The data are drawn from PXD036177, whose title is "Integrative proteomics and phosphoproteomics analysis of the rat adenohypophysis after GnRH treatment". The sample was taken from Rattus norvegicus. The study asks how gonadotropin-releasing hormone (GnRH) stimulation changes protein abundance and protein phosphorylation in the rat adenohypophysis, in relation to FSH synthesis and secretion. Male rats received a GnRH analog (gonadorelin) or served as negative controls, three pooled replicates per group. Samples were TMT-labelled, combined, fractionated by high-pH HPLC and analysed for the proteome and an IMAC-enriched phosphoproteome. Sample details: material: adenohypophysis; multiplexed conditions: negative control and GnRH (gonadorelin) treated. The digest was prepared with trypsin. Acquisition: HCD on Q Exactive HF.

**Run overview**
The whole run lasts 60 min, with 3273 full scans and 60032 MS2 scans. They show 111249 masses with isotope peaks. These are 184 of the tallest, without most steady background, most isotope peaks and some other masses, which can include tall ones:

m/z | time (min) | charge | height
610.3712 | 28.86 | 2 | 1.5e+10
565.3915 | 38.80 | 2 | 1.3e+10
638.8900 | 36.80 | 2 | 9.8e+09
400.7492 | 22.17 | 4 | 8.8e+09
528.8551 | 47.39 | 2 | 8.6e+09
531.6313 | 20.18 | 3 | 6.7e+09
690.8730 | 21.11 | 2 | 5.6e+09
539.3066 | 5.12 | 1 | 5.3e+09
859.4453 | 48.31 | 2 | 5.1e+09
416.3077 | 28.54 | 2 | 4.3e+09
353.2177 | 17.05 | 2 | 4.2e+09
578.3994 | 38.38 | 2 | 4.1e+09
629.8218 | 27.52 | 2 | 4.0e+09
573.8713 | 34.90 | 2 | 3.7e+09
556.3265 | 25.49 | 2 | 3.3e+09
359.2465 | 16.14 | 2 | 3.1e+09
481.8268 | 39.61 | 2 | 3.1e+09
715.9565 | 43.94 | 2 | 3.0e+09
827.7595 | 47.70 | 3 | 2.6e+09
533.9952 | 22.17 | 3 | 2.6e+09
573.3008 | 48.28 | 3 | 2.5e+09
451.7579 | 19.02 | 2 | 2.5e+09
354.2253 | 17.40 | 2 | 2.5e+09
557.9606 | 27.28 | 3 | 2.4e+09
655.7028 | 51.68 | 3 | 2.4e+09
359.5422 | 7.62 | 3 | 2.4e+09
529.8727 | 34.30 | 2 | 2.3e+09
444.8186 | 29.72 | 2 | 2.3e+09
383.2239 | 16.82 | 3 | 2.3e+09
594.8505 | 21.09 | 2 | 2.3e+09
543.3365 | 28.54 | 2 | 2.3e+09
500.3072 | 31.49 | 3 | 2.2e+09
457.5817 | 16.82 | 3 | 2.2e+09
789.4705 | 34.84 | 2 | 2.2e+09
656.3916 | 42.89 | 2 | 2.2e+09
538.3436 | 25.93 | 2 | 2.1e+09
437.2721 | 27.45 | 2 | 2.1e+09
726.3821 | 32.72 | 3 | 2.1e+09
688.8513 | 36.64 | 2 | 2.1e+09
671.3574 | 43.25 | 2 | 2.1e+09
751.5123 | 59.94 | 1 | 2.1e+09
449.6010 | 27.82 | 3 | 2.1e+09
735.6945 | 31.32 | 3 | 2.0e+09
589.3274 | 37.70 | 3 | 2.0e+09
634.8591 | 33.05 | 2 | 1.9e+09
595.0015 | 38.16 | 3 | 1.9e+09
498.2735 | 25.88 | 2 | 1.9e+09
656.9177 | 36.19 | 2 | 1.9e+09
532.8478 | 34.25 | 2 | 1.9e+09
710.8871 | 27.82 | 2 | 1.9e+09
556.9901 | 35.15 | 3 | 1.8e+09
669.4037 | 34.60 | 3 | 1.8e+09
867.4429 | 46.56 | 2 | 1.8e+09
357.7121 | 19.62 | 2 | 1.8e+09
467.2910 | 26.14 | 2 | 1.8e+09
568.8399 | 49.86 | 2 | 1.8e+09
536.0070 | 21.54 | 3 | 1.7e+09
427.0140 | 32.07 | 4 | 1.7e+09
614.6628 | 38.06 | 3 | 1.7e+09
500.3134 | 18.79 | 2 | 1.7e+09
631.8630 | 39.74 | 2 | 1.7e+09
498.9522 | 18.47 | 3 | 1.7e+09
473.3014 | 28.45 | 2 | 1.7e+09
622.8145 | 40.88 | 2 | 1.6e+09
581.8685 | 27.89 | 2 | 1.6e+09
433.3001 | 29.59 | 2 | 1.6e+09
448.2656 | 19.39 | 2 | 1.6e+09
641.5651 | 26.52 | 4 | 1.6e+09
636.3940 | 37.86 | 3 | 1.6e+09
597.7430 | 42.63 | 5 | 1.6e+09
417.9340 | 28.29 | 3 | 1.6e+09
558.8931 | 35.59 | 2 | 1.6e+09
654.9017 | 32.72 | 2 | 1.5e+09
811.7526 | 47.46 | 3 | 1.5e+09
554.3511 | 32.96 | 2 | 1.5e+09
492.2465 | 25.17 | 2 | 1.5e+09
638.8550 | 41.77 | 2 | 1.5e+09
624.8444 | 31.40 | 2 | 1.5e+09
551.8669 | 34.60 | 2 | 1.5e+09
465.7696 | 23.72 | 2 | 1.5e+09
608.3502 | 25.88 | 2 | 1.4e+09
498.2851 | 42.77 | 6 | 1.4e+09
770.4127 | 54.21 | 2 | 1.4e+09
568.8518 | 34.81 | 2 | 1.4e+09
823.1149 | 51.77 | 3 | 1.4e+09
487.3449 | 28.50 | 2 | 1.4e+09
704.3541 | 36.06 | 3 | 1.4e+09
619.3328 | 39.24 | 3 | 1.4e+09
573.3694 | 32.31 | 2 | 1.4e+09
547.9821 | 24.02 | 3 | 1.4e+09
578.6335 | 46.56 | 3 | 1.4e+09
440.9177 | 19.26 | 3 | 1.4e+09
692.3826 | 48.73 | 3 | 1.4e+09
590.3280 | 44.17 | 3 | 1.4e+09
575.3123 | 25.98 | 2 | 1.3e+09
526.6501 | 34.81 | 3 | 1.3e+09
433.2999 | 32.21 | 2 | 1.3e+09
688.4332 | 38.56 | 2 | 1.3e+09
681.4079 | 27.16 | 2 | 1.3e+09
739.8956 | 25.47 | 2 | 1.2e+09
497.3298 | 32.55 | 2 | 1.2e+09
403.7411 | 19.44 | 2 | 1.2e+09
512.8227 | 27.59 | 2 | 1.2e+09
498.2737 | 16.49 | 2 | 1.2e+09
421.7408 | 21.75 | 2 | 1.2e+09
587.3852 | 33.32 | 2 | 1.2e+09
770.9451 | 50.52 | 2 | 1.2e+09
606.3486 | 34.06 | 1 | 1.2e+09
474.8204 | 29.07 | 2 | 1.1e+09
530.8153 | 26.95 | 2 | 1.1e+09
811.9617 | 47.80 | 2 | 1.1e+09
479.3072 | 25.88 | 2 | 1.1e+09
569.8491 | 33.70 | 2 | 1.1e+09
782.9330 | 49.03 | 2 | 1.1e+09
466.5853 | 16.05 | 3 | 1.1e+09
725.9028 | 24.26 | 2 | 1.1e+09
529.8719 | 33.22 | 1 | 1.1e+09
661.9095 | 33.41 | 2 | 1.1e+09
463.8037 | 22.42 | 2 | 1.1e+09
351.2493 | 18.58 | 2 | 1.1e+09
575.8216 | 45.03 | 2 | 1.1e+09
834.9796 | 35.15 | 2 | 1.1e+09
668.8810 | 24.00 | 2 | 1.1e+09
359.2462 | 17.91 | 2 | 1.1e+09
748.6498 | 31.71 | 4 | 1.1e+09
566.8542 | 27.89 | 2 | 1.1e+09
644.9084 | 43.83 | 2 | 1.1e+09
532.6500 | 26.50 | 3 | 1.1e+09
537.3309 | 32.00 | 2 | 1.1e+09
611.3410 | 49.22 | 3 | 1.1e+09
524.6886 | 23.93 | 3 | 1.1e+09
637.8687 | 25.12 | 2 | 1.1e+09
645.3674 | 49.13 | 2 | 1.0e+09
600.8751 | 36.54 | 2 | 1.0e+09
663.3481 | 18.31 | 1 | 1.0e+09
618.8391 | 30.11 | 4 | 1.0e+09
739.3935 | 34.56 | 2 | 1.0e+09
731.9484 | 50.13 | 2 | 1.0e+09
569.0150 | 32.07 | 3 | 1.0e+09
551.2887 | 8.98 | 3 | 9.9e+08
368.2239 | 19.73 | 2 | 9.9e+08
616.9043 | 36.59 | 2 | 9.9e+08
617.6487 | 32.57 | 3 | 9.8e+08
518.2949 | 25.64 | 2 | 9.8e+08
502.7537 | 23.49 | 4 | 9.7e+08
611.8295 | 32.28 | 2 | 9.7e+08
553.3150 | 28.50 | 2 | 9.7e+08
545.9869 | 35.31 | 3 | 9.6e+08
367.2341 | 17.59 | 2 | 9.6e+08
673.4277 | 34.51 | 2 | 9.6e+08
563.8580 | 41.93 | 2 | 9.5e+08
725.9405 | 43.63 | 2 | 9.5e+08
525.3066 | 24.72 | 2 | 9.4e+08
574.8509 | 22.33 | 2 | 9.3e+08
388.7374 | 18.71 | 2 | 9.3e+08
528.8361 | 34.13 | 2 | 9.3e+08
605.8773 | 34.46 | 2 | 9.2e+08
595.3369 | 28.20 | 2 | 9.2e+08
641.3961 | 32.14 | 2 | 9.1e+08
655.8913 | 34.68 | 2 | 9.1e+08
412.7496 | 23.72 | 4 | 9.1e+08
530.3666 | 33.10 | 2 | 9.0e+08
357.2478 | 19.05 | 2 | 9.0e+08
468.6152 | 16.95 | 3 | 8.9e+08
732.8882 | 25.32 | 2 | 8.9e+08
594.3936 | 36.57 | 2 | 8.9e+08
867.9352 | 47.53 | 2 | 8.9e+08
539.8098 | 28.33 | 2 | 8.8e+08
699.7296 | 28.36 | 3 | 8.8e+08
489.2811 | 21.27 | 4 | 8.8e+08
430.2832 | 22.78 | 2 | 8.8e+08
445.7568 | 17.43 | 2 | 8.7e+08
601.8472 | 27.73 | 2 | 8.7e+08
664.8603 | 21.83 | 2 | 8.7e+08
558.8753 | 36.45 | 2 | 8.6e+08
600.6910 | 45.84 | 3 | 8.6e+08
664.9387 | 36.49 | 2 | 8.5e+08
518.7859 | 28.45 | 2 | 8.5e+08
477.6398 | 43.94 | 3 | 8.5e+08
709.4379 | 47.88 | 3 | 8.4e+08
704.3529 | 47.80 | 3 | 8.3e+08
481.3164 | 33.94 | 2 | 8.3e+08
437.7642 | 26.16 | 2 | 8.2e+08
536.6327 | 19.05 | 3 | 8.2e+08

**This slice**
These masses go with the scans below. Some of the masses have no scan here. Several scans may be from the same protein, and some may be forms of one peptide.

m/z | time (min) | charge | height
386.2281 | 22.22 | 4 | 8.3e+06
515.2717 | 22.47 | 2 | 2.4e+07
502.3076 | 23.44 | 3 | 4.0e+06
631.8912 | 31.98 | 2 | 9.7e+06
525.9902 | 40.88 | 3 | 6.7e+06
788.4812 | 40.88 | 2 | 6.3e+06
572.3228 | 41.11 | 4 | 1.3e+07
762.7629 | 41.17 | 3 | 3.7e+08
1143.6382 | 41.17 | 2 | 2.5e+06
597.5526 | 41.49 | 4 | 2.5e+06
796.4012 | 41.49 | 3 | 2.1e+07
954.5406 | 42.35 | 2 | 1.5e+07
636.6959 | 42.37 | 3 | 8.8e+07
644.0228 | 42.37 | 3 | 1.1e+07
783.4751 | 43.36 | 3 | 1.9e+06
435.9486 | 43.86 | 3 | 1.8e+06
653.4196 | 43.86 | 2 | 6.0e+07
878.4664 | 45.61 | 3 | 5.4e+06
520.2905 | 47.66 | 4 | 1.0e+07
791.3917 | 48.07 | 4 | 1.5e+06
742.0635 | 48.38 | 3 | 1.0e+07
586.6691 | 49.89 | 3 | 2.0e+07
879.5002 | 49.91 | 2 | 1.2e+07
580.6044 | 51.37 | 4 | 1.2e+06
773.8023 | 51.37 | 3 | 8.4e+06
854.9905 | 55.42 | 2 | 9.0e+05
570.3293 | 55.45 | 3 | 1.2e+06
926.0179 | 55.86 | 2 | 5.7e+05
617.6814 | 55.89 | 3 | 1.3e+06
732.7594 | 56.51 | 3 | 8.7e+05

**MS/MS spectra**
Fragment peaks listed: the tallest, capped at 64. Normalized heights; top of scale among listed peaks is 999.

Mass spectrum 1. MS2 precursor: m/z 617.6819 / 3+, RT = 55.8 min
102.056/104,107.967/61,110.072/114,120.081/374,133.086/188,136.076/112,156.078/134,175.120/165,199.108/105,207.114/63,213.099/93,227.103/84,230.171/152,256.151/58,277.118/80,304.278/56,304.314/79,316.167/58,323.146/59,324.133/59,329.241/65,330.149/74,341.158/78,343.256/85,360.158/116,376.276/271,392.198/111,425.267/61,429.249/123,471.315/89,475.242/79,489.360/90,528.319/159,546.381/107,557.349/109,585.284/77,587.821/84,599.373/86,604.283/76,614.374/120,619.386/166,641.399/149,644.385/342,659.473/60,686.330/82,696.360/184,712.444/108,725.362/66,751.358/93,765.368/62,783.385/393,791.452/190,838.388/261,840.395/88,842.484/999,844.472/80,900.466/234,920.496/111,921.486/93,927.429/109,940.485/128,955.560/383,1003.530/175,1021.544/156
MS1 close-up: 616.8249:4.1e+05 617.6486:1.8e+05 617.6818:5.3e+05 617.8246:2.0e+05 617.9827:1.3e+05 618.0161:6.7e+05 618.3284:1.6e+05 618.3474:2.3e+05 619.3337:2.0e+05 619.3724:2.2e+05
Sequence: (+229.16)-VIDGLDLLPTMLQGH
Posterior probability: 99%
Peaks accounted for: b6 = 842.48 | y7 = 783.39 | b7 = 955.56 | y13-H2O++ = 696.36 | cleaved tag = 230.17 | y1 = 156.08 | b4 = 614.37 | imm. H = 110.07 | y7++ = 392.20 | b3 = 557.35 | y2 = 213.10 | y6 = 686.33 | y3 = 341.16 | y5 = 585.28 | int. PTM = 330.15 | b1 = 329.24 | y7-H2O = 765.37 | y3-H2O = 323.15 | y3-NH3 = 324.13

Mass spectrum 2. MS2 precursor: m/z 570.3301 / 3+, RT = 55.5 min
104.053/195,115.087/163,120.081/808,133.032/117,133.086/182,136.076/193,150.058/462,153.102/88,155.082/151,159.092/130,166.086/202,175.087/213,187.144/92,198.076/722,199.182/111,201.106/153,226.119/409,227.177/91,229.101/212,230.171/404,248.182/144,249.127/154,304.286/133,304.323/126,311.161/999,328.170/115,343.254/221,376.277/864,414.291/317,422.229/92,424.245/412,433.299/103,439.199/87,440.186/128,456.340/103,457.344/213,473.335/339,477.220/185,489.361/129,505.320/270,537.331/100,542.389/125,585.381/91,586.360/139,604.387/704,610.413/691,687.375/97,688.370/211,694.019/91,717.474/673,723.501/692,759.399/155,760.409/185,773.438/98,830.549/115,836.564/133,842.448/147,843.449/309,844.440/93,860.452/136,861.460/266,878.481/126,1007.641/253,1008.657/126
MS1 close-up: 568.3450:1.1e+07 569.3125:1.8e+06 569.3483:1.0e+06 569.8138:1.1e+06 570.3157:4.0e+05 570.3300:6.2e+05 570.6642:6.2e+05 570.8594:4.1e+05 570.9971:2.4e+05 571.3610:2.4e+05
Sequence: (+229.16)-LAPVLLGNPQPMVM
Posterior probability: 99%
Peaks accounted for: b5 = 723.50 | b4 = 610.41 | y1 = 150.06 | cleaved tag = 230.17 | b2 = 414.29 | b8 = 1007.64 | b1 = 343.25 | imm. M = 104.05 | y4 = 477.22 | y2 = 249.13

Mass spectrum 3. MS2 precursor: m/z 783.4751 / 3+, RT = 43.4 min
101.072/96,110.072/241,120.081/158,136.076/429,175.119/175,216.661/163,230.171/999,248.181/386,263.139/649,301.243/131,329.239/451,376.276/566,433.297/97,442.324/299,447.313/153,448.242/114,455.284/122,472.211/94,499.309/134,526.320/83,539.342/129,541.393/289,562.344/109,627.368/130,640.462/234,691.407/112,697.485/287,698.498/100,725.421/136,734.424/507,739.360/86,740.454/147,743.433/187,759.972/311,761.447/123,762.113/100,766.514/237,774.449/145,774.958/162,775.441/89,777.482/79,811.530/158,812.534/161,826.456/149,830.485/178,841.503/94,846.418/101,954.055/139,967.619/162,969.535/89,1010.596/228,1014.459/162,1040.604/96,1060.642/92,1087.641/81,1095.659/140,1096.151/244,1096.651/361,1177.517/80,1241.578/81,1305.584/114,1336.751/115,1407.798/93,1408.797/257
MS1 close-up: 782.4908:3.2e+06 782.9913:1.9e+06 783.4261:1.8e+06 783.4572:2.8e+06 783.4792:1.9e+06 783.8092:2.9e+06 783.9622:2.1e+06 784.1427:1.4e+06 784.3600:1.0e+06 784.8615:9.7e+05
Sequence: (+229.16)-VLSTAEGPQLRPLGPAVGK(+229.16)
Posterior probability: 90%
Peaks accounted for: cleaved tag = 230.17 | y1 = 376.28 | b1 = 329.24 | y13++ = 759.97 | b2 = 442.32 | y18++ = 1010.60 | b6 = 830.49 | y8 = 967.62 | y6-NH3 = 740.45 | y17++ = 954.06 | a1 = 301.24 | b11++ = 691.41 | y2 = 433.30 | imm. Q = 101.07

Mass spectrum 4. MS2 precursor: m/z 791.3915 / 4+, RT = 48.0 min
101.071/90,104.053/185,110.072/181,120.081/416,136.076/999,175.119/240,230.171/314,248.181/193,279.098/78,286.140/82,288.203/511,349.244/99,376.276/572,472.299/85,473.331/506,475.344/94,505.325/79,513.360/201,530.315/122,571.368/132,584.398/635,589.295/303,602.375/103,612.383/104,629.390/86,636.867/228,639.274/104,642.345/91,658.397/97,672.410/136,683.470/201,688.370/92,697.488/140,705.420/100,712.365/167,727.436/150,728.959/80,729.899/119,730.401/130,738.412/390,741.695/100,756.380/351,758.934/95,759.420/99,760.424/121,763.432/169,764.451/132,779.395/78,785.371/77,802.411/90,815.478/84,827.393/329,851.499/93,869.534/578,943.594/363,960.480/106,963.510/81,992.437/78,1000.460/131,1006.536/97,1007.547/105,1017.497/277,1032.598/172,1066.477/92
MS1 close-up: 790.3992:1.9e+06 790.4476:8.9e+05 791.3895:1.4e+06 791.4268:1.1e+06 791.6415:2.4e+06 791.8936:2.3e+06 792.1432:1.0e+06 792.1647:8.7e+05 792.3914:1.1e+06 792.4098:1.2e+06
Sequence: (+229.16)-GLLALGDYMNVQC(+57.02)HAC(+57.02)IGGTNVGEDIR
Posterior probability: 99%
Peaks accounted for: imm. Y = 136.08 | b4 = 584.40 | b7 = 869.53 | y2 = 288.20 | cleaved tag = 230.17 | y5 = 589.30 | y10 = 1017.50 | y1 = 175.12 | b3 = 513.36 | imm. M = 104.05 | imm. H = 110.07 | b8 = 1032.60 | b5 = 697.49 | y18++ = 1000.46 | y9 = 960.48 | y6 = 688.37 | y7 = 802.41 | imm. Q = 101.07 | int. LGD = 286.14 | y7-NH3 = 785.37

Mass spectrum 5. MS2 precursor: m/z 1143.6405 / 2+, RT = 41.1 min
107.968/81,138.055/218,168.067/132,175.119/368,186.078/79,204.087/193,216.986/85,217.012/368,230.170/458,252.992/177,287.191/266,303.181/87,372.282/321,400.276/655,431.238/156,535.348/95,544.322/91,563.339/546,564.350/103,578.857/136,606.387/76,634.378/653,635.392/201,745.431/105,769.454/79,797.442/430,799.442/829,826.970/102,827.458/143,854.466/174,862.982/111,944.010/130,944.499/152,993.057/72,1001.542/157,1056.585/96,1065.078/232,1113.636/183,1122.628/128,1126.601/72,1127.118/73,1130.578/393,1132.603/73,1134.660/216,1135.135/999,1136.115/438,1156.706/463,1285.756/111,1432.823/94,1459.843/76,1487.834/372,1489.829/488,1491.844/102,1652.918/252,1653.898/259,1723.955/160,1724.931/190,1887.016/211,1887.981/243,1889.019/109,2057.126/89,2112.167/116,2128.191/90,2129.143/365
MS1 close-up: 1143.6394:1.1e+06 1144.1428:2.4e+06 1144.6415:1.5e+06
Sequence: (+229.16)-GIYAYGFEK(+229.16)PSAIQQR
Posterior probability: 99%
Peaks accounted for: precursor-NH3++ = 1135.14 | y7 = 799.44 | b2 = 400.28 | b4 = 634.38 | b3 = 563.34 | y11 = 1489.83 | y8 = 1156.71 | cleaved tag = 230.17 | b5 = 797.44 | b8 = 1130.58 | b9 = 1487.83 | y1 = 175.12 | a2 = 372.28 | b1 = 287.19 | b11-H2O = 1653.90 | y12 = 1652.92 | y14 = 1887.02 | b12-H2O = 1724.93 | b6 = 854.47 | y13 = 1723.96 | b7 = 1001.54 | y3 = 431.24 | b11-H2O++ = 827.46 | y8++ = 578.86 | y14++ = 944.01 | b15 = 2112.17 | y9 = 1285.76 | b12-H2O++ = 862.98 | y11++ = 745.43 | y12++ = 826.97 | b15++ = 1056.59 | a3 = 535.35 | y10 = 1432.82 | y4 = 544.32 | y2 = 303.18 | a5 = 769.45 | a4 = 606.39 | a9 = 1459.84

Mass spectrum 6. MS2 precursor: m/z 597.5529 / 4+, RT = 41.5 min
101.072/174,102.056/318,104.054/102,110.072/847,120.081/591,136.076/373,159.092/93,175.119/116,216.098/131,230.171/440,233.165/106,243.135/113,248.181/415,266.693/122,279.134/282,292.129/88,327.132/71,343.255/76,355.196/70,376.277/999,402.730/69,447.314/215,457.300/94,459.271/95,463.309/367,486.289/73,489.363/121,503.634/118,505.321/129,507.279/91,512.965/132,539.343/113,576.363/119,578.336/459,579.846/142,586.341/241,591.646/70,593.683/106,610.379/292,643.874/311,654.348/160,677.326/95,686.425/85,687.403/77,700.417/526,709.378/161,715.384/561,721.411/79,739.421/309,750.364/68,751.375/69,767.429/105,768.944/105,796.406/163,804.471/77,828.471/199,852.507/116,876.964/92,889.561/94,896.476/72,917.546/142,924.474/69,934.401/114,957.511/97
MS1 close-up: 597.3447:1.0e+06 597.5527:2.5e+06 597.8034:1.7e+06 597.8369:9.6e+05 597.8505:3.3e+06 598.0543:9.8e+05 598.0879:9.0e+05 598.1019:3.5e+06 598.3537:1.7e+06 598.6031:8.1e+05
Sequence: (+229.16)-INEELESQYQQSMDSK(+229.16)
Posterior probability: 99%
Peaks accounted for: y1 = 376.28 | b4 = 715.38 | y3 = 578.34 | cleaved tag = 230.17 | imm. Y = 136.08 | y2 = 463.31 | imm. E = 102.06 | b3 = 586.34 | b5 = 828.47 | imm. Q = 101.07 | y5 = 796.41 | y4 = 709.38 | imm. M = 104.05 | b6 = 957.51 | b2 = 457.30 | b1 = 343.26 | y4++ = 355.20 | y6 = 924.47

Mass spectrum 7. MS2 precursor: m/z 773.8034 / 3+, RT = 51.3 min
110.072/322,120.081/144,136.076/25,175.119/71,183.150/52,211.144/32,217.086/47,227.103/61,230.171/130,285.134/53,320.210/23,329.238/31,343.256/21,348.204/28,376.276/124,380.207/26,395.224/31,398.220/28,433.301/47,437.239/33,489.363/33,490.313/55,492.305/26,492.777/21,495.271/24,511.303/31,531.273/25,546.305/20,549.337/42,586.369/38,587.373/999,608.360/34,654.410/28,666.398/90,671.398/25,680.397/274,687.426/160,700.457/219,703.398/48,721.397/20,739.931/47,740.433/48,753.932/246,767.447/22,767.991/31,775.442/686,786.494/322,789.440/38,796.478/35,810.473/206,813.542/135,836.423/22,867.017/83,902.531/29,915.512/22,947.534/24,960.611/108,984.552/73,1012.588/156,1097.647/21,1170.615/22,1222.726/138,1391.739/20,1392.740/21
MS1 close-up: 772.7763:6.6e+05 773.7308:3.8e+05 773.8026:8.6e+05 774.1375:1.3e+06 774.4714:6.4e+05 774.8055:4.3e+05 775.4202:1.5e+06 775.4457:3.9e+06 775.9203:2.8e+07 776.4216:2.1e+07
Sequence: (+229.16)-GTSIVVPEPLHFLLPGGK(+229.16)
Posterior probability: 99%
Peaks accounted for: y4 = 587.37 | imm. H = 110.07 | b6 = 786.49 | b11++ = 680.40 | b12++ = 753.93 | y5 = 700.46 | b13++ = 810.47 | b5 = 687.43 | b8 = 1012.59 | imm. F = 120.08 | b10 = 1222.73 | y6 = 813.54 | cleaved tag = 230.17 | y1 = 376.28 | y7 = 960.61 | b14++ = 867.02 | int. PE = 227.10 | int. HF = 285.13 | int. PL-CO = 183.15 | y2 = 433.30 | y8++ = 549.34 | int. PLHFL = 608.36 | int. PEPL = 437.24 | int. PL = 211.14 | int. LHFL = 511.30 | int. LHF = 398.22 | y10++ = 654.41 | int. PLH = 348.20 | b11-H2O++ = 671.40 | int. PLHF = 495.27

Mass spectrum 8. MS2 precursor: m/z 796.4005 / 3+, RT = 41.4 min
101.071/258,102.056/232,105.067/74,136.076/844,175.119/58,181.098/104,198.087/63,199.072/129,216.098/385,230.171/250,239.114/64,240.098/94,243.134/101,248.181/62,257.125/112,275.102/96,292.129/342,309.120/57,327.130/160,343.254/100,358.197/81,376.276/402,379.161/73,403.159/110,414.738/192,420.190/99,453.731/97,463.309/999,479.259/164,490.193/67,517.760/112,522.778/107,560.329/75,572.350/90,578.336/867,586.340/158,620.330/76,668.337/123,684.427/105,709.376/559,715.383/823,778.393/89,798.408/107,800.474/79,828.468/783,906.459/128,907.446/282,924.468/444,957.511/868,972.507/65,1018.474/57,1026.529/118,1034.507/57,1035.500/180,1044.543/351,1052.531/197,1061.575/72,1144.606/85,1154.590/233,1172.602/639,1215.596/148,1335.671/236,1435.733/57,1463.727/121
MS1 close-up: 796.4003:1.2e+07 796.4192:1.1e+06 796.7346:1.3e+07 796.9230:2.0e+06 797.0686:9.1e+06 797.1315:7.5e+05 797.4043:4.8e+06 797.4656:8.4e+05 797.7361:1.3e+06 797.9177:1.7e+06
The same neutral mass as scan 6, in a different charge state and at about the same time. Shared peaks include that scan's b4, b5, b6, y1, y2, y3, y4 and y6.
Sequence: (+229.16)-INEELESQYQQSMDSK(+229.16)
Posterior probability: 99%
Peaks accounted for: y2 = 463.31 | b6 = 957.51 | y3 = 578.34 | imm. Y = 136.08 | b4 = 715.38 | b5 = 828.47 | b8 = 1172.60 | y4 = 709.38 | y6 = 924.47 | y1 = 376.28 | int. SQ = 216.10 | b7 = 1044.54 | int. QY = 292.13 | y6-NH3 = 907.45 | imm. Q = 101.07 | cleaved tag = 230.17 | b9 = 1335.67 | b8-H2O = 1154.59 | imm. E = 102.06 | y7 = 1052.53 | y7-NH3 = 1035.50 | b3 = 586.34 | y8 = 1215.60 | y6-H2O = 906.46 | b10 = 1463.73 | b7-H2O = 1026.53 | y7-H2O++ = 517.76 | int. QQ = 257.13 | int. EL = 243.13 | b1 = 343.25 | int. QYQ = 420.19 | y6-H2O++ = 453.73 | y5-H2O = 778.39 | a8 = 1144.61 | a5 = 800.47 | y3-H2O = 560.33 | int. SQY = 379.16 | int. SQ-H2O = 198.09 | a10 = 1435.73 | y7-H2O = 1034.51

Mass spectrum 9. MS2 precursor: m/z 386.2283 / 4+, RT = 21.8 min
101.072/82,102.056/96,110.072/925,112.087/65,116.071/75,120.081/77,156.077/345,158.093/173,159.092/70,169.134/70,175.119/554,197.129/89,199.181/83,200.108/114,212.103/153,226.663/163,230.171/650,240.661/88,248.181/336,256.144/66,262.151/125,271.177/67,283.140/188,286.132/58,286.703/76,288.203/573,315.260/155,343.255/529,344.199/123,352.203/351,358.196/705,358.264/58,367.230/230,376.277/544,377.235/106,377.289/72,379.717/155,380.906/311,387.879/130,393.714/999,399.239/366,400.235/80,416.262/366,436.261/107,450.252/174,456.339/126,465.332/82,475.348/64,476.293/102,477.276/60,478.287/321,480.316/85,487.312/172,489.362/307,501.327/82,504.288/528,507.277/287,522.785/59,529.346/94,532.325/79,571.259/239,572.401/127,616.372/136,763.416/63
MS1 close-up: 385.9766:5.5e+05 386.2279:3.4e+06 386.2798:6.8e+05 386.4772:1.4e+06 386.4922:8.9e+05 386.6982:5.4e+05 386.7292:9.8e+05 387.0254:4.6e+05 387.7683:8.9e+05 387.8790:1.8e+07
Sequence: (+229.16)-HHPNALNLQLR
Posterior probability: 99%
Peaks accounted for: b5++ = 393.71 | imm. H = 110.07 | b4++ = 358.20 | cleaved tag = 230.17 | y2 = 288.20 | y1 = 175.12 | b2 = 504.29 | y3-NH3 = 399.24 | y3 = 416.26 | b7++ = 507.28 | b1 = 367.23 | int. PNA = 283.14 | b6++ = 450.25 | y1-NH3 = 158.09 | int. PN = 212.10 | a2 = 476.29 | y4 = 529.35 | imm. Q = 101.07 | y2-NH3 = 271.18 | imm. R-NH3 = 112.09

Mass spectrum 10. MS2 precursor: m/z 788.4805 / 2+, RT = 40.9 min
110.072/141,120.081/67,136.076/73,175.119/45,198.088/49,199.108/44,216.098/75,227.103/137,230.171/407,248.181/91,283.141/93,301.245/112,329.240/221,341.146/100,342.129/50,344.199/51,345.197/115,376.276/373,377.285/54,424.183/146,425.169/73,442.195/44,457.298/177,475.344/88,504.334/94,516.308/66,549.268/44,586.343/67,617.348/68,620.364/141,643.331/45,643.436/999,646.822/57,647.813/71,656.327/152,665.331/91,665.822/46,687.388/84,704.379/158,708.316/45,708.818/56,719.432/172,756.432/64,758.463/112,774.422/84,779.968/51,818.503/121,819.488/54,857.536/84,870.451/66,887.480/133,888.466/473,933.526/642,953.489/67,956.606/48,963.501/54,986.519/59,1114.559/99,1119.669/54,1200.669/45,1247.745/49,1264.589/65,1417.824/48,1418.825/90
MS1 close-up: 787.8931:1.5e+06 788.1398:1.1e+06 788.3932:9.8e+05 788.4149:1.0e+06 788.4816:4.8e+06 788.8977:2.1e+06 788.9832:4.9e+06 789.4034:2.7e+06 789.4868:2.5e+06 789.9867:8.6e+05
Sequence: (+229.16)-VQYVVDPAVK(+229.16)
Posterior probability: 99%
Peaks accounted for: y4 = 643.44 | b6 = 933.53 | cleaved tag = 230.17 | y1 = 376.28 | b1 = 329.24 | b2 = 457.30 | b4 = 719.43 | b3 = 620.36 | b5 = 818.50 | a1 = 301.25 | y5 = 758.46 | y2 = 475.34 | y6 = 857.54 | imm. Y = 136.08 | y8 = 1119.67 | precursor-NH3++ = 779.97 | y7 = 956.61

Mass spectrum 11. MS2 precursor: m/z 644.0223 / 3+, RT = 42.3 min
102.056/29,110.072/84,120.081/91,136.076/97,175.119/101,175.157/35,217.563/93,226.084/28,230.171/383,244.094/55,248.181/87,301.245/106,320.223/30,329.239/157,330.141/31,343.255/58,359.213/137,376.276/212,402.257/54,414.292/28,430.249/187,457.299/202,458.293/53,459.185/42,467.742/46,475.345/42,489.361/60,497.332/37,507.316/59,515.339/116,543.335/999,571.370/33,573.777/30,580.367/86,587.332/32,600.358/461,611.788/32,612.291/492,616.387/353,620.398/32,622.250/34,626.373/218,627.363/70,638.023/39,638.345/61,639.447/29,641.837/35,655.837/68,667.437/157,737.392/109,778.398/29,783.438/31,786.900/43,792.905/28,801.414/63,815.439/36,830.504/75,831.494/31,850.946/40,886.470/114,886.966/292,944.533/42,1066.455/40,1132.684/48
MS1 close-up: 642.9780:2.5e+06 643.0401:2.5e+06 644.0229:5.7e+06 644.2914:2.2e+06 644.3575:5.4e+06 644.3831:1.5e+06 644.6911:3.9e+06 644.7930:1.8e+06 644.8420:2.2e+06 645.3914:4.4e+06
Sequence: (+229.16)-VQPIYGGTNEIMK(+229.16) with a sodium ion in place of a proton (+21.982 Da) (unlocalised)
Posterior probability: 90%
Peaks accounted for: cleaved tag = 230.17 | y1 = 376.28 | b2 = 457.30 | b1 = 329.24 | b4 = 667.44 | y11++ = 737.39 | a1 = 301.25 | imm. Y = 136.08 | b5 = 830.50 | y12++ = 801.41 | precursor-NH3+++ = 638.35 | y2 = 507.32 | b7 = 944.53 | precursor-H2O+++ = 638.02 | y3 = 620.40 | int. GGTN = 330.14 | y12-NH3++ = 792.91

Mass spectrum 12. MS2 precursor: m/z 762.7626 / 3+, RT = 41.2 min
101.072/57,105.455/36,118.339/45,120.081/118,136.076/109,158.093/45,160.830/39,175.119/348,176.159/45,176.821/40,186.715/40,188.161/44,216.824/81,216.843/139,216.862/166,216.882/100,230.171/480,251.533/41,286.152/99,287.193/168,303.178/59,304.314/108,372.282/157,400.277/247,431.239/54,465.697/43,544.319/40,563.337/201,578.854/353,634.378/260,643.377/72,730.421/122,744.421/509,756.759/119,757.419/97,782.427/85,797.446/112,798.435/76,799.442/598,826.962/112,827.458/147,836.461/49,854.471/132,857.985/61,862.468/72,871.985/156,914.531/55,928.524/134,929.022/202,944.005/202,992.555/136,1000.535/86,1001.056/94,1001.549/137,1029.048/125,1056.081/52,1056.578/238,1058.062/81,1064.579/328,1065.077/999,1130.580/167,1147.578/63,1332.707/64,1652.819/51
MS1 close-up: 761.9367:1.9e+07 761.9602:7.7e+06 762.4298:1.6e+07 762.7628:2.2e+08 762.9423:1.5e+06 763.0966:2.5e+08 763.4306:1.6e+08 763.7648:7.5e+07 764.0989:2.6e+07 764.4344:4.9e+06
Same neutral mass as scan 5, at another charge and at about the same time. Shared peaks include scan 5's y1, y2, y3, y4, y7, y8++, y12++ and y14++.
Sequence: (+229.16)-GIYAYGFEK(+229.16)PSAIQQR
Posterior probability: 99%
Peaks accounted for: y7 = 799.44 | b9++ = 744.42 | cleaved tag = 230.17 | y8++ = 578.85 | y1 = 175.12 | b4 = 634.38 | b2 = 400.28 | b15++ = 1056.58 | b13++ isotope = 929.02 | y14++ = 944.01 | b3 = 563.34 | b1 = 287.19 | b8 = 1130.58 | a2 = 372.28 | b12++ = 871.99 | b11-H2O++ = 827.46 | b7 = 1001.55 | b14++ = 992.56 | b13++ = 928.52 | b6 = 854.47 | precursor-H2O+++ = 756.76 | imm. F = 120.08 | y12++ = 826.96 | b5 = 797.45 | imm. Y = 136.08 | y2-NH3 = 286.15 | y15++ = 1000.54 | y7-NH3 = 782.43 | y13++ = 862.47 | y9++ = 643.38 | y2 = 303.18 | imm. Q = 101.07 | y3 = 431.24 | b11++ = 836.46 | y1-NH3 = 158.09 | y4 = 544.32

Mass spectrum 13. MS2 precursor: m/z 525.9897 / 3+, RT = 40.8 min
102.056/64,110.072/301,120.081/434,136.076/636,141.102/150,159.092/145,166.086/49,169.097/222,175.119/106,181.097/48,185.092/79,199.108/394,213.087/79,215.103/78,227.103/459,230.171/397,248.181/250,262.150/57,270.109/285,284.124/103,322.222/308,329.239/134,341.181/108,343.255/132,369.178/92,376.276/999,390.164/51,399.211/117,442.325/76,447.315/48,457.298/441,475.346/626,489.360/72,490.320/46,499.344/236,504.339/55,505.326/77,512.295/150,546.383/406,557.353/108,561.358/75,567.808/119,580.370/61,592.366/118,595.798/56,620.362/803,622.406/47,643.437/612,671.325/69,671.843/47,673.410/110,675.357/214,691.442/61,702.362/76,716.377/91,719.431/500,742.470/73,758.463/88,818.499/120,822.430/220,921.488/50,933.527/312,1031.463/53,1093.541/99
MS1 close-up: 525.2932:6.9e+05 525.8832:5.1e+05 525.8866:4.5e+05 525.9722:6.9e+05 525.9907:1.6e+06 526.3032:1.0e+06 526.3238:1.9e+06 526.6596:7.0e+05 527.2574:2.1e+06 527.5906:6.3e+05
Same neutral mass as scan 10, in a different charge state and at about the same time. Shared peaks include that scan's b3, b4, b5, b6, y1, y2, y4 and y5.
Sequence: (+229.16)-VQYVVDPAVK(+229.16)
Posterior probability: 99%
Peaks accounted for: y1 = 376.28 | b3 = 620.36 | imm. Y = 136.08 | y2 = 475.35 | y4 = 643.44 | b4 = 719.43 | b2 = 457.30 | y3 = 546.38 | cleaved tag = 230.17 | b6 = 933.53 | y4++ = 322.22 | int. PA = 169.10 | int. PA-CO = 141.10 | b1 = 329.24 | b5 = 818.50 | a3 = 592.37 | int. DPA = 284.12 | y5 = 758.46 | int. DP = 213.09 | int. DP-CO = 185.09 | int. VD = 215.10

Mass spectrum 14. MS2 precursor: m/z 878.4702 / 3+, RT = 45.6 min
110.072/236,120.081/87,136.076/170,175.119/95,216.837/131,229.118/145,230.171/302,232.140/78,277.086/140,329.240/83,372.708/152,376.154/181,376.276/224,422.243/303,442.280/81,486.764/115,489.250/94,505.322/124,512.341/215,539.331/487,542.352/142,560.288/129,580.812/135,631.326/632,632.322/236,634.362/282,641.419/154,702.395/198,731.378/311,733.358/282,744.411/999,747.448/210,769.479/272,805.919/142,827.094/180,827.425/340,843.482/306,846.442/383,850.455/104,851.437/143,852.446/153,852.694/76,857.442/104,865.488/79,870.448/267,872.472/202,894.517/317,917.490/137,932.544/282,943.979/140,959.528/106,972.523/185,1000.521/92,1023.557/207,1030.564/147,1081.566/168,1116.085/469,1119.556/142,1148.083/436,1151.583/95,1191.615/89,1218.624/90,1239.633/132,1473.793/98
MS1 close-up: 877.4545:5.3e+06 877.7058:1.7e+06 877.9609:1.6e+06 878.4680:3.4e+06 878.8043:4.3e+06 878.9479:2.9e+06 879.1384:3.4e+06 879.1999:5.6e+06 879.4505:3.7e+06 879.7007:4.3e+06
Sequence: (+229.16)-VNVVQYPELSDHEFIEEK(+229.16)
Posterior probability: 99%
Peaks accounted for: y5 = 894.52 | cleaved tag = 230.17 | y3 = 634.36 | b6 = 932.54 | b5 = 769.48 | b13++ = 870.45 | imm. H = 110.07 | y1 = 376.28 | y4 = 747.45 | y6 = 1023.56 | precursor-H2O+++ = 872.47 | imm. Y = 136.08 | b4 = 641.42 | y12++ = 851.44 | b12++ = 805.92 | b3 = 542.35 | b14++ = 943.98 | y7++ = 580.81 | y2 = 505.32 | b11 = 1473.79 | b15++ = 1000.52 | imm. F = 120.08 | b1 = 329.24
Further peaks fit a co-eluting peptide: (+229.16)-SSEEALIAPPDAVAVDC(+57.02)K(+229.16)DPDDVVPVGQR (4+), giving y1 = 175.12 | b5 = 733.36 | b6 = 846.44 | b7 = 959.53 | b8 = 1030.56 | y10 = 1081.57

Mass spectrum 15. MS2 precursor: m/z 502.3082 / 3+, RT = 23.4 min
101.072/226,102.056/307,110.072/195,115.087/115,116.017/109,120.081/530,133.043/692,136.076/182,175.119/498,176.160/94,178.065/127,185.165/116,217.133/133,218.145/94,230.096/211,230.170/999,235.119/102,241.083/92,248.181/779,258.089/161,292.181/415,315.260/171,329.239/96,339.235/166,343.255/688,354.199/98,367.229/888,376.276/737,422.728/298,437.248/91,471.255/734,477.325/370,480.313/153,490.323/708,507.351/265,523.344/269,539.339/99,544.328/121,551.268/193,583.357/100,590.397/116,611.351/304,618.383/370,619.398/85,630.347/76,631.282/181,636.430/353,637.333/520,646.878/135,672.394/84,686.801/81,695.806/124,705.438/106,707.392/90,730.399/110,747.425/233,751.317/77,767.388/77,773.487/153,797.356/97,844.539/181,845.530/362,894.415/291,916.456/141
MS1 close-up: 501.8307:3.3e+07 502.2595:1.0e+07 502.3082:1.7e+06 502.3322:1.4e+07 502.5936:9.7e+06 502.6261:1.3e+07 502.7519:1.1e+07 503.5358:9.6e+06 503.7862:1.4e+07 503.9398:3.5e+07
Sequence: no reliable match

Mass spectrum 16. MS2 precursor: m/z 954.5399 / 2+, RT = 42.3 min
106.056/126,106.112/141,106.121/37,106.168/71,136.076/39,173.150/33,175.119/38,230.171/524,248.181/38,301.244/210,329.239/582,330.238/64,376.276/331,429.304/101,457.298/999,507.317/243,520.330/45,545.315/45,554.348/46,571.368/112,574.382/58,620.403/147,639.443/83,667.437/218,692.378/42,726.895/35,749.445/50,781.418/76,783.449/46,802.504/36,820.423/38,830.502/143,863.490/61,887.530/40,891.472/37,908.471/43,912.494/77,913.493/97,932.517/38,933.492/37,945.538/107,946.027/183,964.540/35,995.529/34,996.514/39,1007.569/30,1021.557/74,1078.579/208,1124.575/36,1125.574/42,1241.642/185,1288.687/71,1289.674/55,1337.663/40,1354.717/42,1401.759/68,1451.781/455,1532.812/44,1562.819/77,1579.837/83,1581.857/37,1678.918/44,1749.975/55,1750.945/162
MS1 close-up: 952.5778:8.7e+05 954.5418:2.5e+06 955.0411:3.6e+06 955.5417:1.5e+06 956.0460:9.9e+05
Relative to scan 11, the neutral mass is about 21.98 Da lighter. The peaks in common include scan 11's b1, b2, b4, b5, y1, y2 and y3.
Sequence: (+229.16)-VQPIYGGTNEIMK(+229.16)
Posterior probability: 99%
Peaks accounted for: b2 = 457.30 | b1 = 329.24 | cleaved tag = 230.17 | y11 = 1451.78 | y1 = 376.28 | y2 = 507.32 | b4 = 667.44 | a1 = 301.24 | y8 = 1078.58 | y9 = 1241.64 | precursor-NH3++ = 946.03 | y3 = 620.40 | b5 = 830.50 | precursor-H2O++ = 945.54 | a2 = 429.30 | a4 = 639.44 | y12 = 1579.84 | y12-NH3 = 1562.82 | y12-H2O++ = 781.42 | y7 = 1021.56 | b10 = 1288.69 | b11 = 1401.76 | y5 = 863.49 | y4 = 749.45 | b3 = 554.35 | b12 = 1532.81 | y10 = 1354.72 | b6 = 887.53 | imm. Y = 136.08 | a5 = 802.50 | y6 = 964.54

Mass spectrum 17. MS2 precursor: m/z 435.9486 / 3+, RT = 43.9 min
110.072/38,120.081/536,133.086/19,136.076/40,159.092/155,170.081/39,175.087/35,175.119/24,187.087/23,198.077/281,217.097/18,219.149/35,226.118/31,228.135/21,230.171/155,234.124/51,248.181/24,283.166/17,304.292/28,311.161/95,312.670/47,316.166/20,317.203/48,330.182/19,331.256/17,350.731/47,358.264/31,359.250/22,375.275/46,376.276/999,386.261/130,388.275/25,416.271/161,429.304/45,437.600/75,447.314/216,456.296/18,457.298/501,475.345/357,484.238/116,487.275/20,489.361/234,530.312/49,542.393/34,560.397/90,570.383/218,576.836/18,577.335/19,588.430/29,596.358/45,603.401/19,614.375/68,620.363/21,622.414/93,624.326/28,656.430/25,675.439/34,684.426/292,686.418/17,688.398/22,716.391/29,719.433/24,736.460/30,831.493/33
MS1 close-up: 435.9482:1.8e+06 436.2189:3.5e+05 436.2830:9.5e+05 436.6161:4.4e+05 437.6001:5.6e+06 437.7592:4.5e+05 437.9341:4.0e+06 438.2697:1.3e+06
Sequence: (+229.16)-GVAINFVK(+229.16)
Posterior probability: 99%
Peaks accounted for: y1 = 376.28 | imm. F = 120.08 | b3 = 457.30 | y2 = 475.35 | b5 = 684.43 | b4 = 570.38 | cleaved tag = 230.17 | b2 = 386.26 | y3 = 622.41 | a3 = 429.30 | b6 = 831.49 | a2 = 358.26 | y4 = 736.46 | a5 = 656.43 | y4-NH3 = 719.43 | y1-NH3 = 359.25 | int. IN = 228.14

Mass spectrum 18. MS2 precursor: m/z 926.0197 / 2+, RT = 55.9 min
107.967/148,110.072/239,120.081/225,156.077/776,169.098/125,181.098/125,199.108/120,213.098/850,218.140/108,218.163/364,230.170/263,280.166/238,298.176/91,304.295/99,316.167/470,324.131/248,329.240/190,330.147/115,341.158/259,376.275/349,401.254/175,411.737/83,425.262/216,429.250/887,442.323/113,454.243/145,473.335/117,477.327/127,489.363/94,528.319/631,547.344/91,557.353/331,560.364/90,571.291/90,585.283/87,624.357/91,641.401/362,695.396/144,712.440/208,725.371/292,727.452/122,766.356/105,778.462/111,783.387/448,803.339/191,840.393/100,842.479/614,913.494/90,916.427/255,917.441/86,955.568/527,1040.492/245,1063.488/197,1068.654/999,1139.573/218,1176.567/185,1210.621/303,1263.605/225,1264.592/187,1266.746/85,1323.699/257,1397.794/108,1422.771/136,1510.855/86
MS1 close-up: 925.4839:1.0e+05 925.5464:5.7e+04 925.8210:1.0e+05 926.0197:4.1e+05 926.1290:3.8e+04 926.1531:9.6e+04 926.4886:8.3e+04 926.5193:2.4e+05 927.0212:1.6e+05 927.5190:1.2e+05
The same neutral mass as scan 1, in a different charge state and at about the same time. Shared peaks include that scan's b3, b6, b7, y1, y2, y3, y5 and y7.
Sequence: (+229.16)-VIDGLDLLPTMLQGH
Posterior probability: 99%
Peaks accounted for: b8 = 1068.65 | y2 = 213.10 | y1 = 156.08 | b6 = 842.48 | b7 = 955.57 | y7 = 783.39 | b3 = 557.35 | cleaved tag = 230.17 | y3 = 341.16 | y3-NH3 = 324.13 | imm. H = 110.07 | b1 = 329.24 | y4 = 454.24 | int. PT-H2O = 181.10 | b5 = 727.45 | int. PT = 199.11 | int. PTM = 330.15 | b2 = 442.32 | b11 = 1397.79 | y7-NH3 = 766.36 | int. PTMLQ = 571.29 | y5 = 585.28 | b10 = 1266.75

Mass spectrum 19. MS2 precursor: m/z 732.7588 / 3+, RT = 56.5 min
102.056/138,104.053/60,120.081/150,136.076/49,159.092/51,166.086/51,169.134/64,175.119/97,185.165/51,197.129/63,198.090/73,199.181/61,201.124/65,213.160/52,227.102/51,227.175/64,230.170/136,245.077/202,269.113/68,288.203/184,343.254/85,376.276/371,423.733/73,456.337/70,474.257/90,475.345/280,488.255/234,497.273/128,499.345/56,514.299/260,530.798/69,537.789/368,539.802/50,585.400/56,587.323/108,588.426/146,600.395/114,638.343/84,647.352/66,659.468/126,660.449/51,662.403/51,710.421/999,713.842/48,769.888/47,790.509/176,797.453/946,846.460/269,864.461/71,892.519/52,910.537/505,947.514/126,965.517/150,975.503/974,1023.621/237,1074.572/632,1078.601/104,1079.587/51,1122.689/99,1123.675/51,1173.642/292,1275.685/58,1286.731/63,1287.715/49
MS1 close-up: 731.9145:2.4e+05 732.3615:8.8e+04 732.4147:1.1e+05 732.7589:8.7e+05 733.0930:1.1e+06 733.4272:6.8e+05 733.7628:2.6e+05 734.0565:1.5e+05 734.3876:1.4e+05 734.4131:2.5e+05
Sequence: (+229.16)-LLGSMDEVVLLSPVPELR
Posterior probability: 99%
Peaks accounted for: y6 = 710.42 | b7 = 975.50 | y7 = 797.45 | b8 = 1074.57 | y8 = 910.54 | b9 = 1173.64 | b6 = 846.46 | y4 = 514.30 | y9 = 1023.62 | int. DE = 245.08 | y2 = 288.20 | imm. E = 102.06 | cleaved tag = 230.17 | y4-NH3 = 497.27 | a7 = 947.51 | b4 = 600.40 | y10 = 1122.69 | y1 = 175.12 | b1 = 343.25 | b2 = 456.34 | int. LS = 201.12 | int. LL = 227.18 | int. PV-CO = 169.13 | b10 = 1286.73 | int. PV = 197.13 | int. LL-CO = 199.18 | imm. M = 104.05 | y8-H2O = 892.52 | int. VL = 213.16 | int. VL-CO = 185.17 | int. PE = 227.10

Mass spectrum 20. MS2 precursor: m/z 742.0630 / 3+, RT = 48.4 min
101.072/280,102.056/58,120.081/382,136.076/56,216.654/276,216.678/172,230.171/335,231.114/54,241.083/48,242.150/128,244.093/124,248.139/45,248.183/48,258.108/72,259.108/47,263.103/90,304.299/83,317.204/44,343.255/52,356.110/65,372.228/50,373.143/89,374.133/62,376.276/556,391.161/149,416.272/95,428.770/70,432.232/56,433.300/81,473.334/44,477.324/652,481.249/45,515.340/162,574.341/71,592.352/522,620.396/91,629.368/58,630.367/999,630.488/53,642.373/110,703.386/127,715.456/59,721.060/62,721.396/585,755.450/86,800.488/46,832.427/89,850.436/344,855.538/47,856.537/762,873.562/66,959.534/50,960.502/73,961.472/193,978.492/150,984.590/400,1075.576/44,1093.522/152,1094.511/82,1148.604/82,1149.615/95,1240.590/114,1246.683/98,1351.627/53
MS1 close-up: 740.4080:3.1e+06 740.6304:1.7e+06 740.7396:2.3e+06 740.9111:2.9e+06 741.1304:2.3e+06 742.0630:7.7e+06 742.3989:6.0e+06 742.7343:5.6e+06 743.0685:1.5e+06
Sequence: (+229.16)-SVVDLIQFDQEEDTK(+229.16)
Posterior probability: 99%
Peaks accounted for: b4 = 630.37 | b6 = 856.54 | y2 = 477.32 | y4 = 721.40 | y1 = 376.28 | y3 = 592.35 | b7 = 984.59 | imm. F = 120.08 | y5 = 850.44 | cleaved tag = 230.17 | imm. Q = 101.07 | y6-NH3 = 961.47 | b3 = 515.34 | y7 = 1093.52 | y6 = 978.49 | int. QFD = 391.16 | int. IQ = 242.15 | y4-H2O = 703.39 | int. DQ = 244.09 | y8 = 1240.59 | b9 = 1246.68 | b2 = 416.27 | int. FD = 263.10 | y5-H2O = 832.43 | int. QE = 258.11 | y3-H2O = 574.34 | imm. E = 102.06 | y9-NH3 = 1351.63 | b1 = 317.20

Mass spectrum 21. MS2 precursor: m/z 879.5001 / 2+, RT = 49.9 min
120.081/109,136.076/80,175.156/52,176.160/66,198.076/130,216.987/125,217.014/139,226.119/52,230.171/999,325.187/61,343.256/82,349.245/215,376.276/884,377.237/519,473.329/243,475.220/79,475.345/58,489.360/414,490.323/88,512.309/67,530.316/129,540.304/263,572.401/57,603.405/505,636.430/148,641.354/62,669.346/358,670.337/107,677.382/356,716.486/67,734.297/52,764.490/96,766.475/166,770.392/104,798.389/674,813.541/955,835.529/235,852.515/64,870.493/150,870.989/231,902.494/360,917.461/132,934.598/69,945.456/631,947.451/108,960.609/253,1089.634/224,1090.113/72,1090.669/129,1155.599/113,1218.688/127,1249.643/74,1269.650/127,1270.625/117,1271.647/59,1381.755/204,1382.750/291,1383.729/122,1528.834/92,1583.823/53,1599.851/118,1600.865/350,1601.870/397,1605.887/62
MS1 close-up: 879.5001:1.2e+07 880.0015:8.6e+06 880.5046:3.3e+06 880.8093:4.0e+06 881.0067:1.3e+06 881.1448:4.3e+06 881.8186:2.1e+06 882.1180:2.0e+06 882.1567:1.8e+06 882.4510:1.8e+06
Sequence: (+229.16)-FYEEFPINLK(+229.16)
Posterior probability: 99%
Peaks accounted for: cleaved tag = 230.17 | y5 = 813.54 | y1 = 376.28 | b4 = 798.39 | b5 = 945.46 | b1 = 377.24 | y3 = 603.41 | y2 = 489.36 | b3 = 669.35 | y9 isotope = 1382.75 | b2 = 540.30 | y6 = 960.61 | precursor-NH3++ = 870.99 | a1 = 349.25 | y9 = 1381.76 | precursor-H2O++ = 870.49 | a5 = 917.46 | y8 = 1218.69 | b8 = 1269.65 | b7 = 1155.60 | imm. F = 120.08 | a4 = 770.39 | imm. Y = 136.08 | y4 = 716.49 | a2 = 512.31 | a3 = 641.35 | int. PIN = 325.19

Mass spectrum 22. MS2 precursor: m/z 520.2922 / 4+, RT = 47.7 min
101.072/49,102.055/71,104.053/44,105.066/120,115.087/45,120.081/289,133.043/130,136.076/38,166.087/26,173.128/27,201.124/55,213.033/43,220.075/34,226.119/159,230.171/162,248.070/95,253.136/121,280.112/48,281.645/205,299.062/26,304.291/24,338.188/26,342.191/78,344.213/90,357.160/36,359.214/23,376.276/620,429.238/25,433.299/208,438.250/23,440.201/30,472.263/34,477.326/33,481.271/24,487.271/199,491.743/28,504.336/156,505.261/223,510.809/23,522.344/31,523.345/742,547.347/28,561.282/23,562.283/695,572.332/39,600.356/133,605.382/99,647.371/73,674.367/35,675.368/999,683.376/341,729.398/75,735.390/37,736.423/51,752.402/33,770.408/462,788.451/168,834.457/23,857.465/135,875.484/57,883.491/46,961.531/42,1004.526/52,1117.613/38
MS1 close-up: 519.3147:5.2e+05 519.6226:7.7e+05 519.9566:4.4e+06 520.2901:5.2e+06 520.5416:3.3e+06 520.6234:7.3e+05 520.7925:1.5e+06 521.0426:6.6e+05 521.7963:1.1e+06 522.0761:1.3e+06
Sequence: (+229.16)-EQIEQFIPQMTAGK(+229.16)
Posterior probability: 99%
Peaks accounted for: y1 = 376.28 | imm. F = 120.08 | y2 = 433.30 | b2 = 487.27 | cleaved tag = 230.17 | y3 = 504.34 | b5 = 857.47 | b3 = 600.36 | y4 = 605.38 | b4 = 729.40 | imm. E = 102.06 | b6 = 1004.53 | y5 = 736.42 | imm. Q = 101.07 | imm. M = 104.05 | y7 = 961.53 | b7 = 1117.61 | int. PQM = 357.16 | y7-H2O++ = 472.26 | y7++ = 481.27 | b1 = 359.21

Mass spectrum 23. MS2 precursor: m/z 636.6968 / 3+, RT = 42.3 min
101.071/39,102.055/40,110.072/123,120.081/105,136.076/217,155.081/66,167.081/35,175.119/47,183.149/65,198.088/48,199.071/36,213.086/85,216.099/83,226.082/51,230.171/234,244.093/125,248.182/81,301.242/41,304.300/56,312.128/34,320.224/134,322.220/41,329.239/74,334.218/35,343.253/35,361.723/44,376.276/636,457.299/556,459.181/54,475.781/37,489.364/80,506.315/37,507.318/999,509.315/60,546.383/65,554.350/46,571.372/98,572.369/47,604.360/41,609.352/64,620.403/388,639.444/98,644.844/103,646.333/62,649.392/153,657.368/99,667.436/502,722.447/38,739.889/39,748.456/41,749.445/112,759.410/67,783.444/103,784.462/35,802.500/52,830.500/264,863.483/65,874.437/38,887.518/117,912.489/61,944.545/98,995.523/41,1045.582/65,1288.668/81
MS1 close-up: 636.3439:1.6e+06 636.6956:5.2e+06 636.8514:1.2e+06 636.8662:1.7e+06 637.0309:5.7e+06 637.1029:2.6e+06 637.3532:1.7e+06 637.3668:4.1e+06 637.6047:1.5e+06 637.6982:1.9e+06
Same neutral mass as scan 16, in a different charge state and at about the same time. Shared peaks include that scan's b5, b6, b10, y1, y2, y3, y4 and y5.
Sequence: (+229.16)-VQPIYGGTNEIMK(+229.16)
Posterior probability: 99%
Peaks accounted for: y2 = 507.32 | y1 = 376.28 | b2 = 457.30 | b4 = 667.44 | y3 = 620.40 | b5 = 830.50 | cleaved tag = 230.17 | imm. Y = 136.08 | int. NE = 244.09 | b6 = 887.52 | y4 = 749.45 | b7 = 944.55 | a4 = 639.44 | int. TN = 216.10 | b10 = 1288.67 | b1 = 329.24 | y5 = 863.48 | b8 = 1045.58 | a5 = 802.50 | int. NE-H2O = 226.08 | int. TN-H2O = 198.09 | b3 = 554.35 | a1 = 301.24 | imm. E = 102.06 | imm. Q = 101.07

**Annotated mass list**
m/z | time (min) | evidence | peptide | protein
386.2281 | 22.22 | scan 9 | (+229.16)-HHPNALNLQLR | Anapc1
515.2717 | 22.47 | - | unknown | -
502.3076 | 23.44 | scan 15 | unknown | -
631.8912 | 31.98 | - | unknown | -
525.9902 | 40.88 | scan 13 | (+229.16)-VQYVVDPAVK(+229.16) | Anapc1
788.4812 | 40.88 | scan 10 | (+229.16)-VQYVVDPAVK(+229.16) | Anapc1
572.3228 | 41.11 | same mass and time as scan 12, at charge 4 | (+229.16)-GIYAYGFEK(+229.16)PSAIQQR | Eif4a3 (or a close relative)
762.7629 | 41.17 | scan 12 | (+229.16)-GIYAYGFEK(+229.16)PSAIQQR | Eif4a3 (or a close relative)
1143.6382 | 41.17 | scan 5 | (+229.16)-GIYAYGFEK(+229.16)PSAIQQR | Eif4a3 (or a close relative)
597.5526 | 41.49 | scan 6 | (+229.16)-INEELESQYQQSMDSK(+229.16) | C1h11orf58
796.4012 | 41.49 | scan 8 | (+229.16)-INEELESQYQQSMDSK(+229.16) | C1h11orf58
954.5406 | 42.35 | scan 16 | (+229.16)-VQPIYGGTNEIMK(+229.16) | Acadl
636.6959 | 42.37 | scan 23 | (+229.16)-VQPIYGGTNEIMK(+229.16) | Acadl
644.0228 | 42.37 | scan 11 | (+229.16)-VQPIYGGTNEIMK(+229.16) with a sodium ion in place of a proton (+21.982 Da); the site is not settled | Acadl
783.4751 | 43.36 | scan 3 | (+229.16)-VLSTAEGPQLRPLGPAVGK(+229.16) | Kank2
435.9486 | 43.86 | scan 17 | (+229.16)-GVAINFVK(+229.16) | Eif4a3
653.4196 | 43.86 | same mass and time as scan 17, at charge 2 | (+229.16)-GVAINFVK(+229.16) | Eif4a3
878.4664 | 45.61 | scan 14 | (+229.16)-VNVVQYPELSDHEFIEEK(+229.16) | Anapc1
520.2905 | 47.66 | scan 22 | (+229.16)-EQIEQFIPQMTAGK(+229.16) | Acadl
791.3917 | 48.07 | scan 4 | (+229.16)-GLLALGDYMNVQC(+57.02)HAC(+57.02)IGGTNVGEDIR | Eif4a3
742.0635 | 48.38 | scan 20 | (+229.16)-SVVDLIQFDQEEDTK(+229.16) | Ufsp2
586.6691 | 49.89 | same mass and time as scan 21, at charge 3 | (+229.16)-FYEEFPINLK(+229.16) | Galns
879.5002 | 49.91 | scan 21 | (+229.16)-FYEEFPINLK(+229.16) | Galns
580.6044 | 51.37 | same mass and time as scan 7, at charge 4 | (+229.16)-GTSIVVPEPLHFLLPGGK(+229.16) | Ufsp2
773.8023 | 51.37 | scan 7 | (+229.16)-GTSIVVPEPLHFLLPGGK(+229.16) | Ufsp2
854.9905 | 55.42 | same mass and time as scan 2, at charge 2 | (+229.16)-LAPVLLGNPQPMVM | Anapc1
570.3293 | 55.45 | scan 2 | (+229.16)-LAPVLLGNPQPMVM | Anapc1
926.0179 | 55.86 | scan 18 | (+229.16)-VIDGLDLLPTMLQGH | Galns
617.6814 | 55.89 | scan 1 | (+229.16)-VIDGLDLLPTMLQGH | Galns
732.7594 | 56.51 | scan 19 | (+229.16)-LLGSMDEVVLLSPVPELR | Anapc1

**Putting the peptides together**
- Scans 1, 18 and 21: 2 peptides of N-acetylgalactosamine-6-sulfatase (Galns, Q32KJ6). These scans cover residues 191-200 and 364-378 of its 524 residues.
- Scans 2, 9, 10, 13, 14 and 19: 5 peptides of Anaphase-promoting complex subunit 1 (Anapc1, A6HQ36). These scans cover residues 30-40, 236-245, 544-561, 1049-1066 and 1931-1944 of its 1944 residues.
- Scans 4, 5, 12 and 17: 3 peptides of Eukaryotic initiation factor 4A-III (Eif4a3, Q3B8Q2). These scans cover residues 52-67, 125-151 and 375-382 of its 411 residues. 1 of the peptides could also come from a close relative.
- Scans 7 and 20: 2 peptides of Ufm1-specific protease 2 (Ufsp2, Q5XIB4). These scans cover residues 75-89 and 182-199 of its 461 residues.
- Scans 11, 16, 22 and 23: 2 peptides of Long-chain specific acyl-CoA dehydrogenase, mitochondrial (Acadl, P15650). These scans cover residues 152-165 and 407-419 of its 430 residues.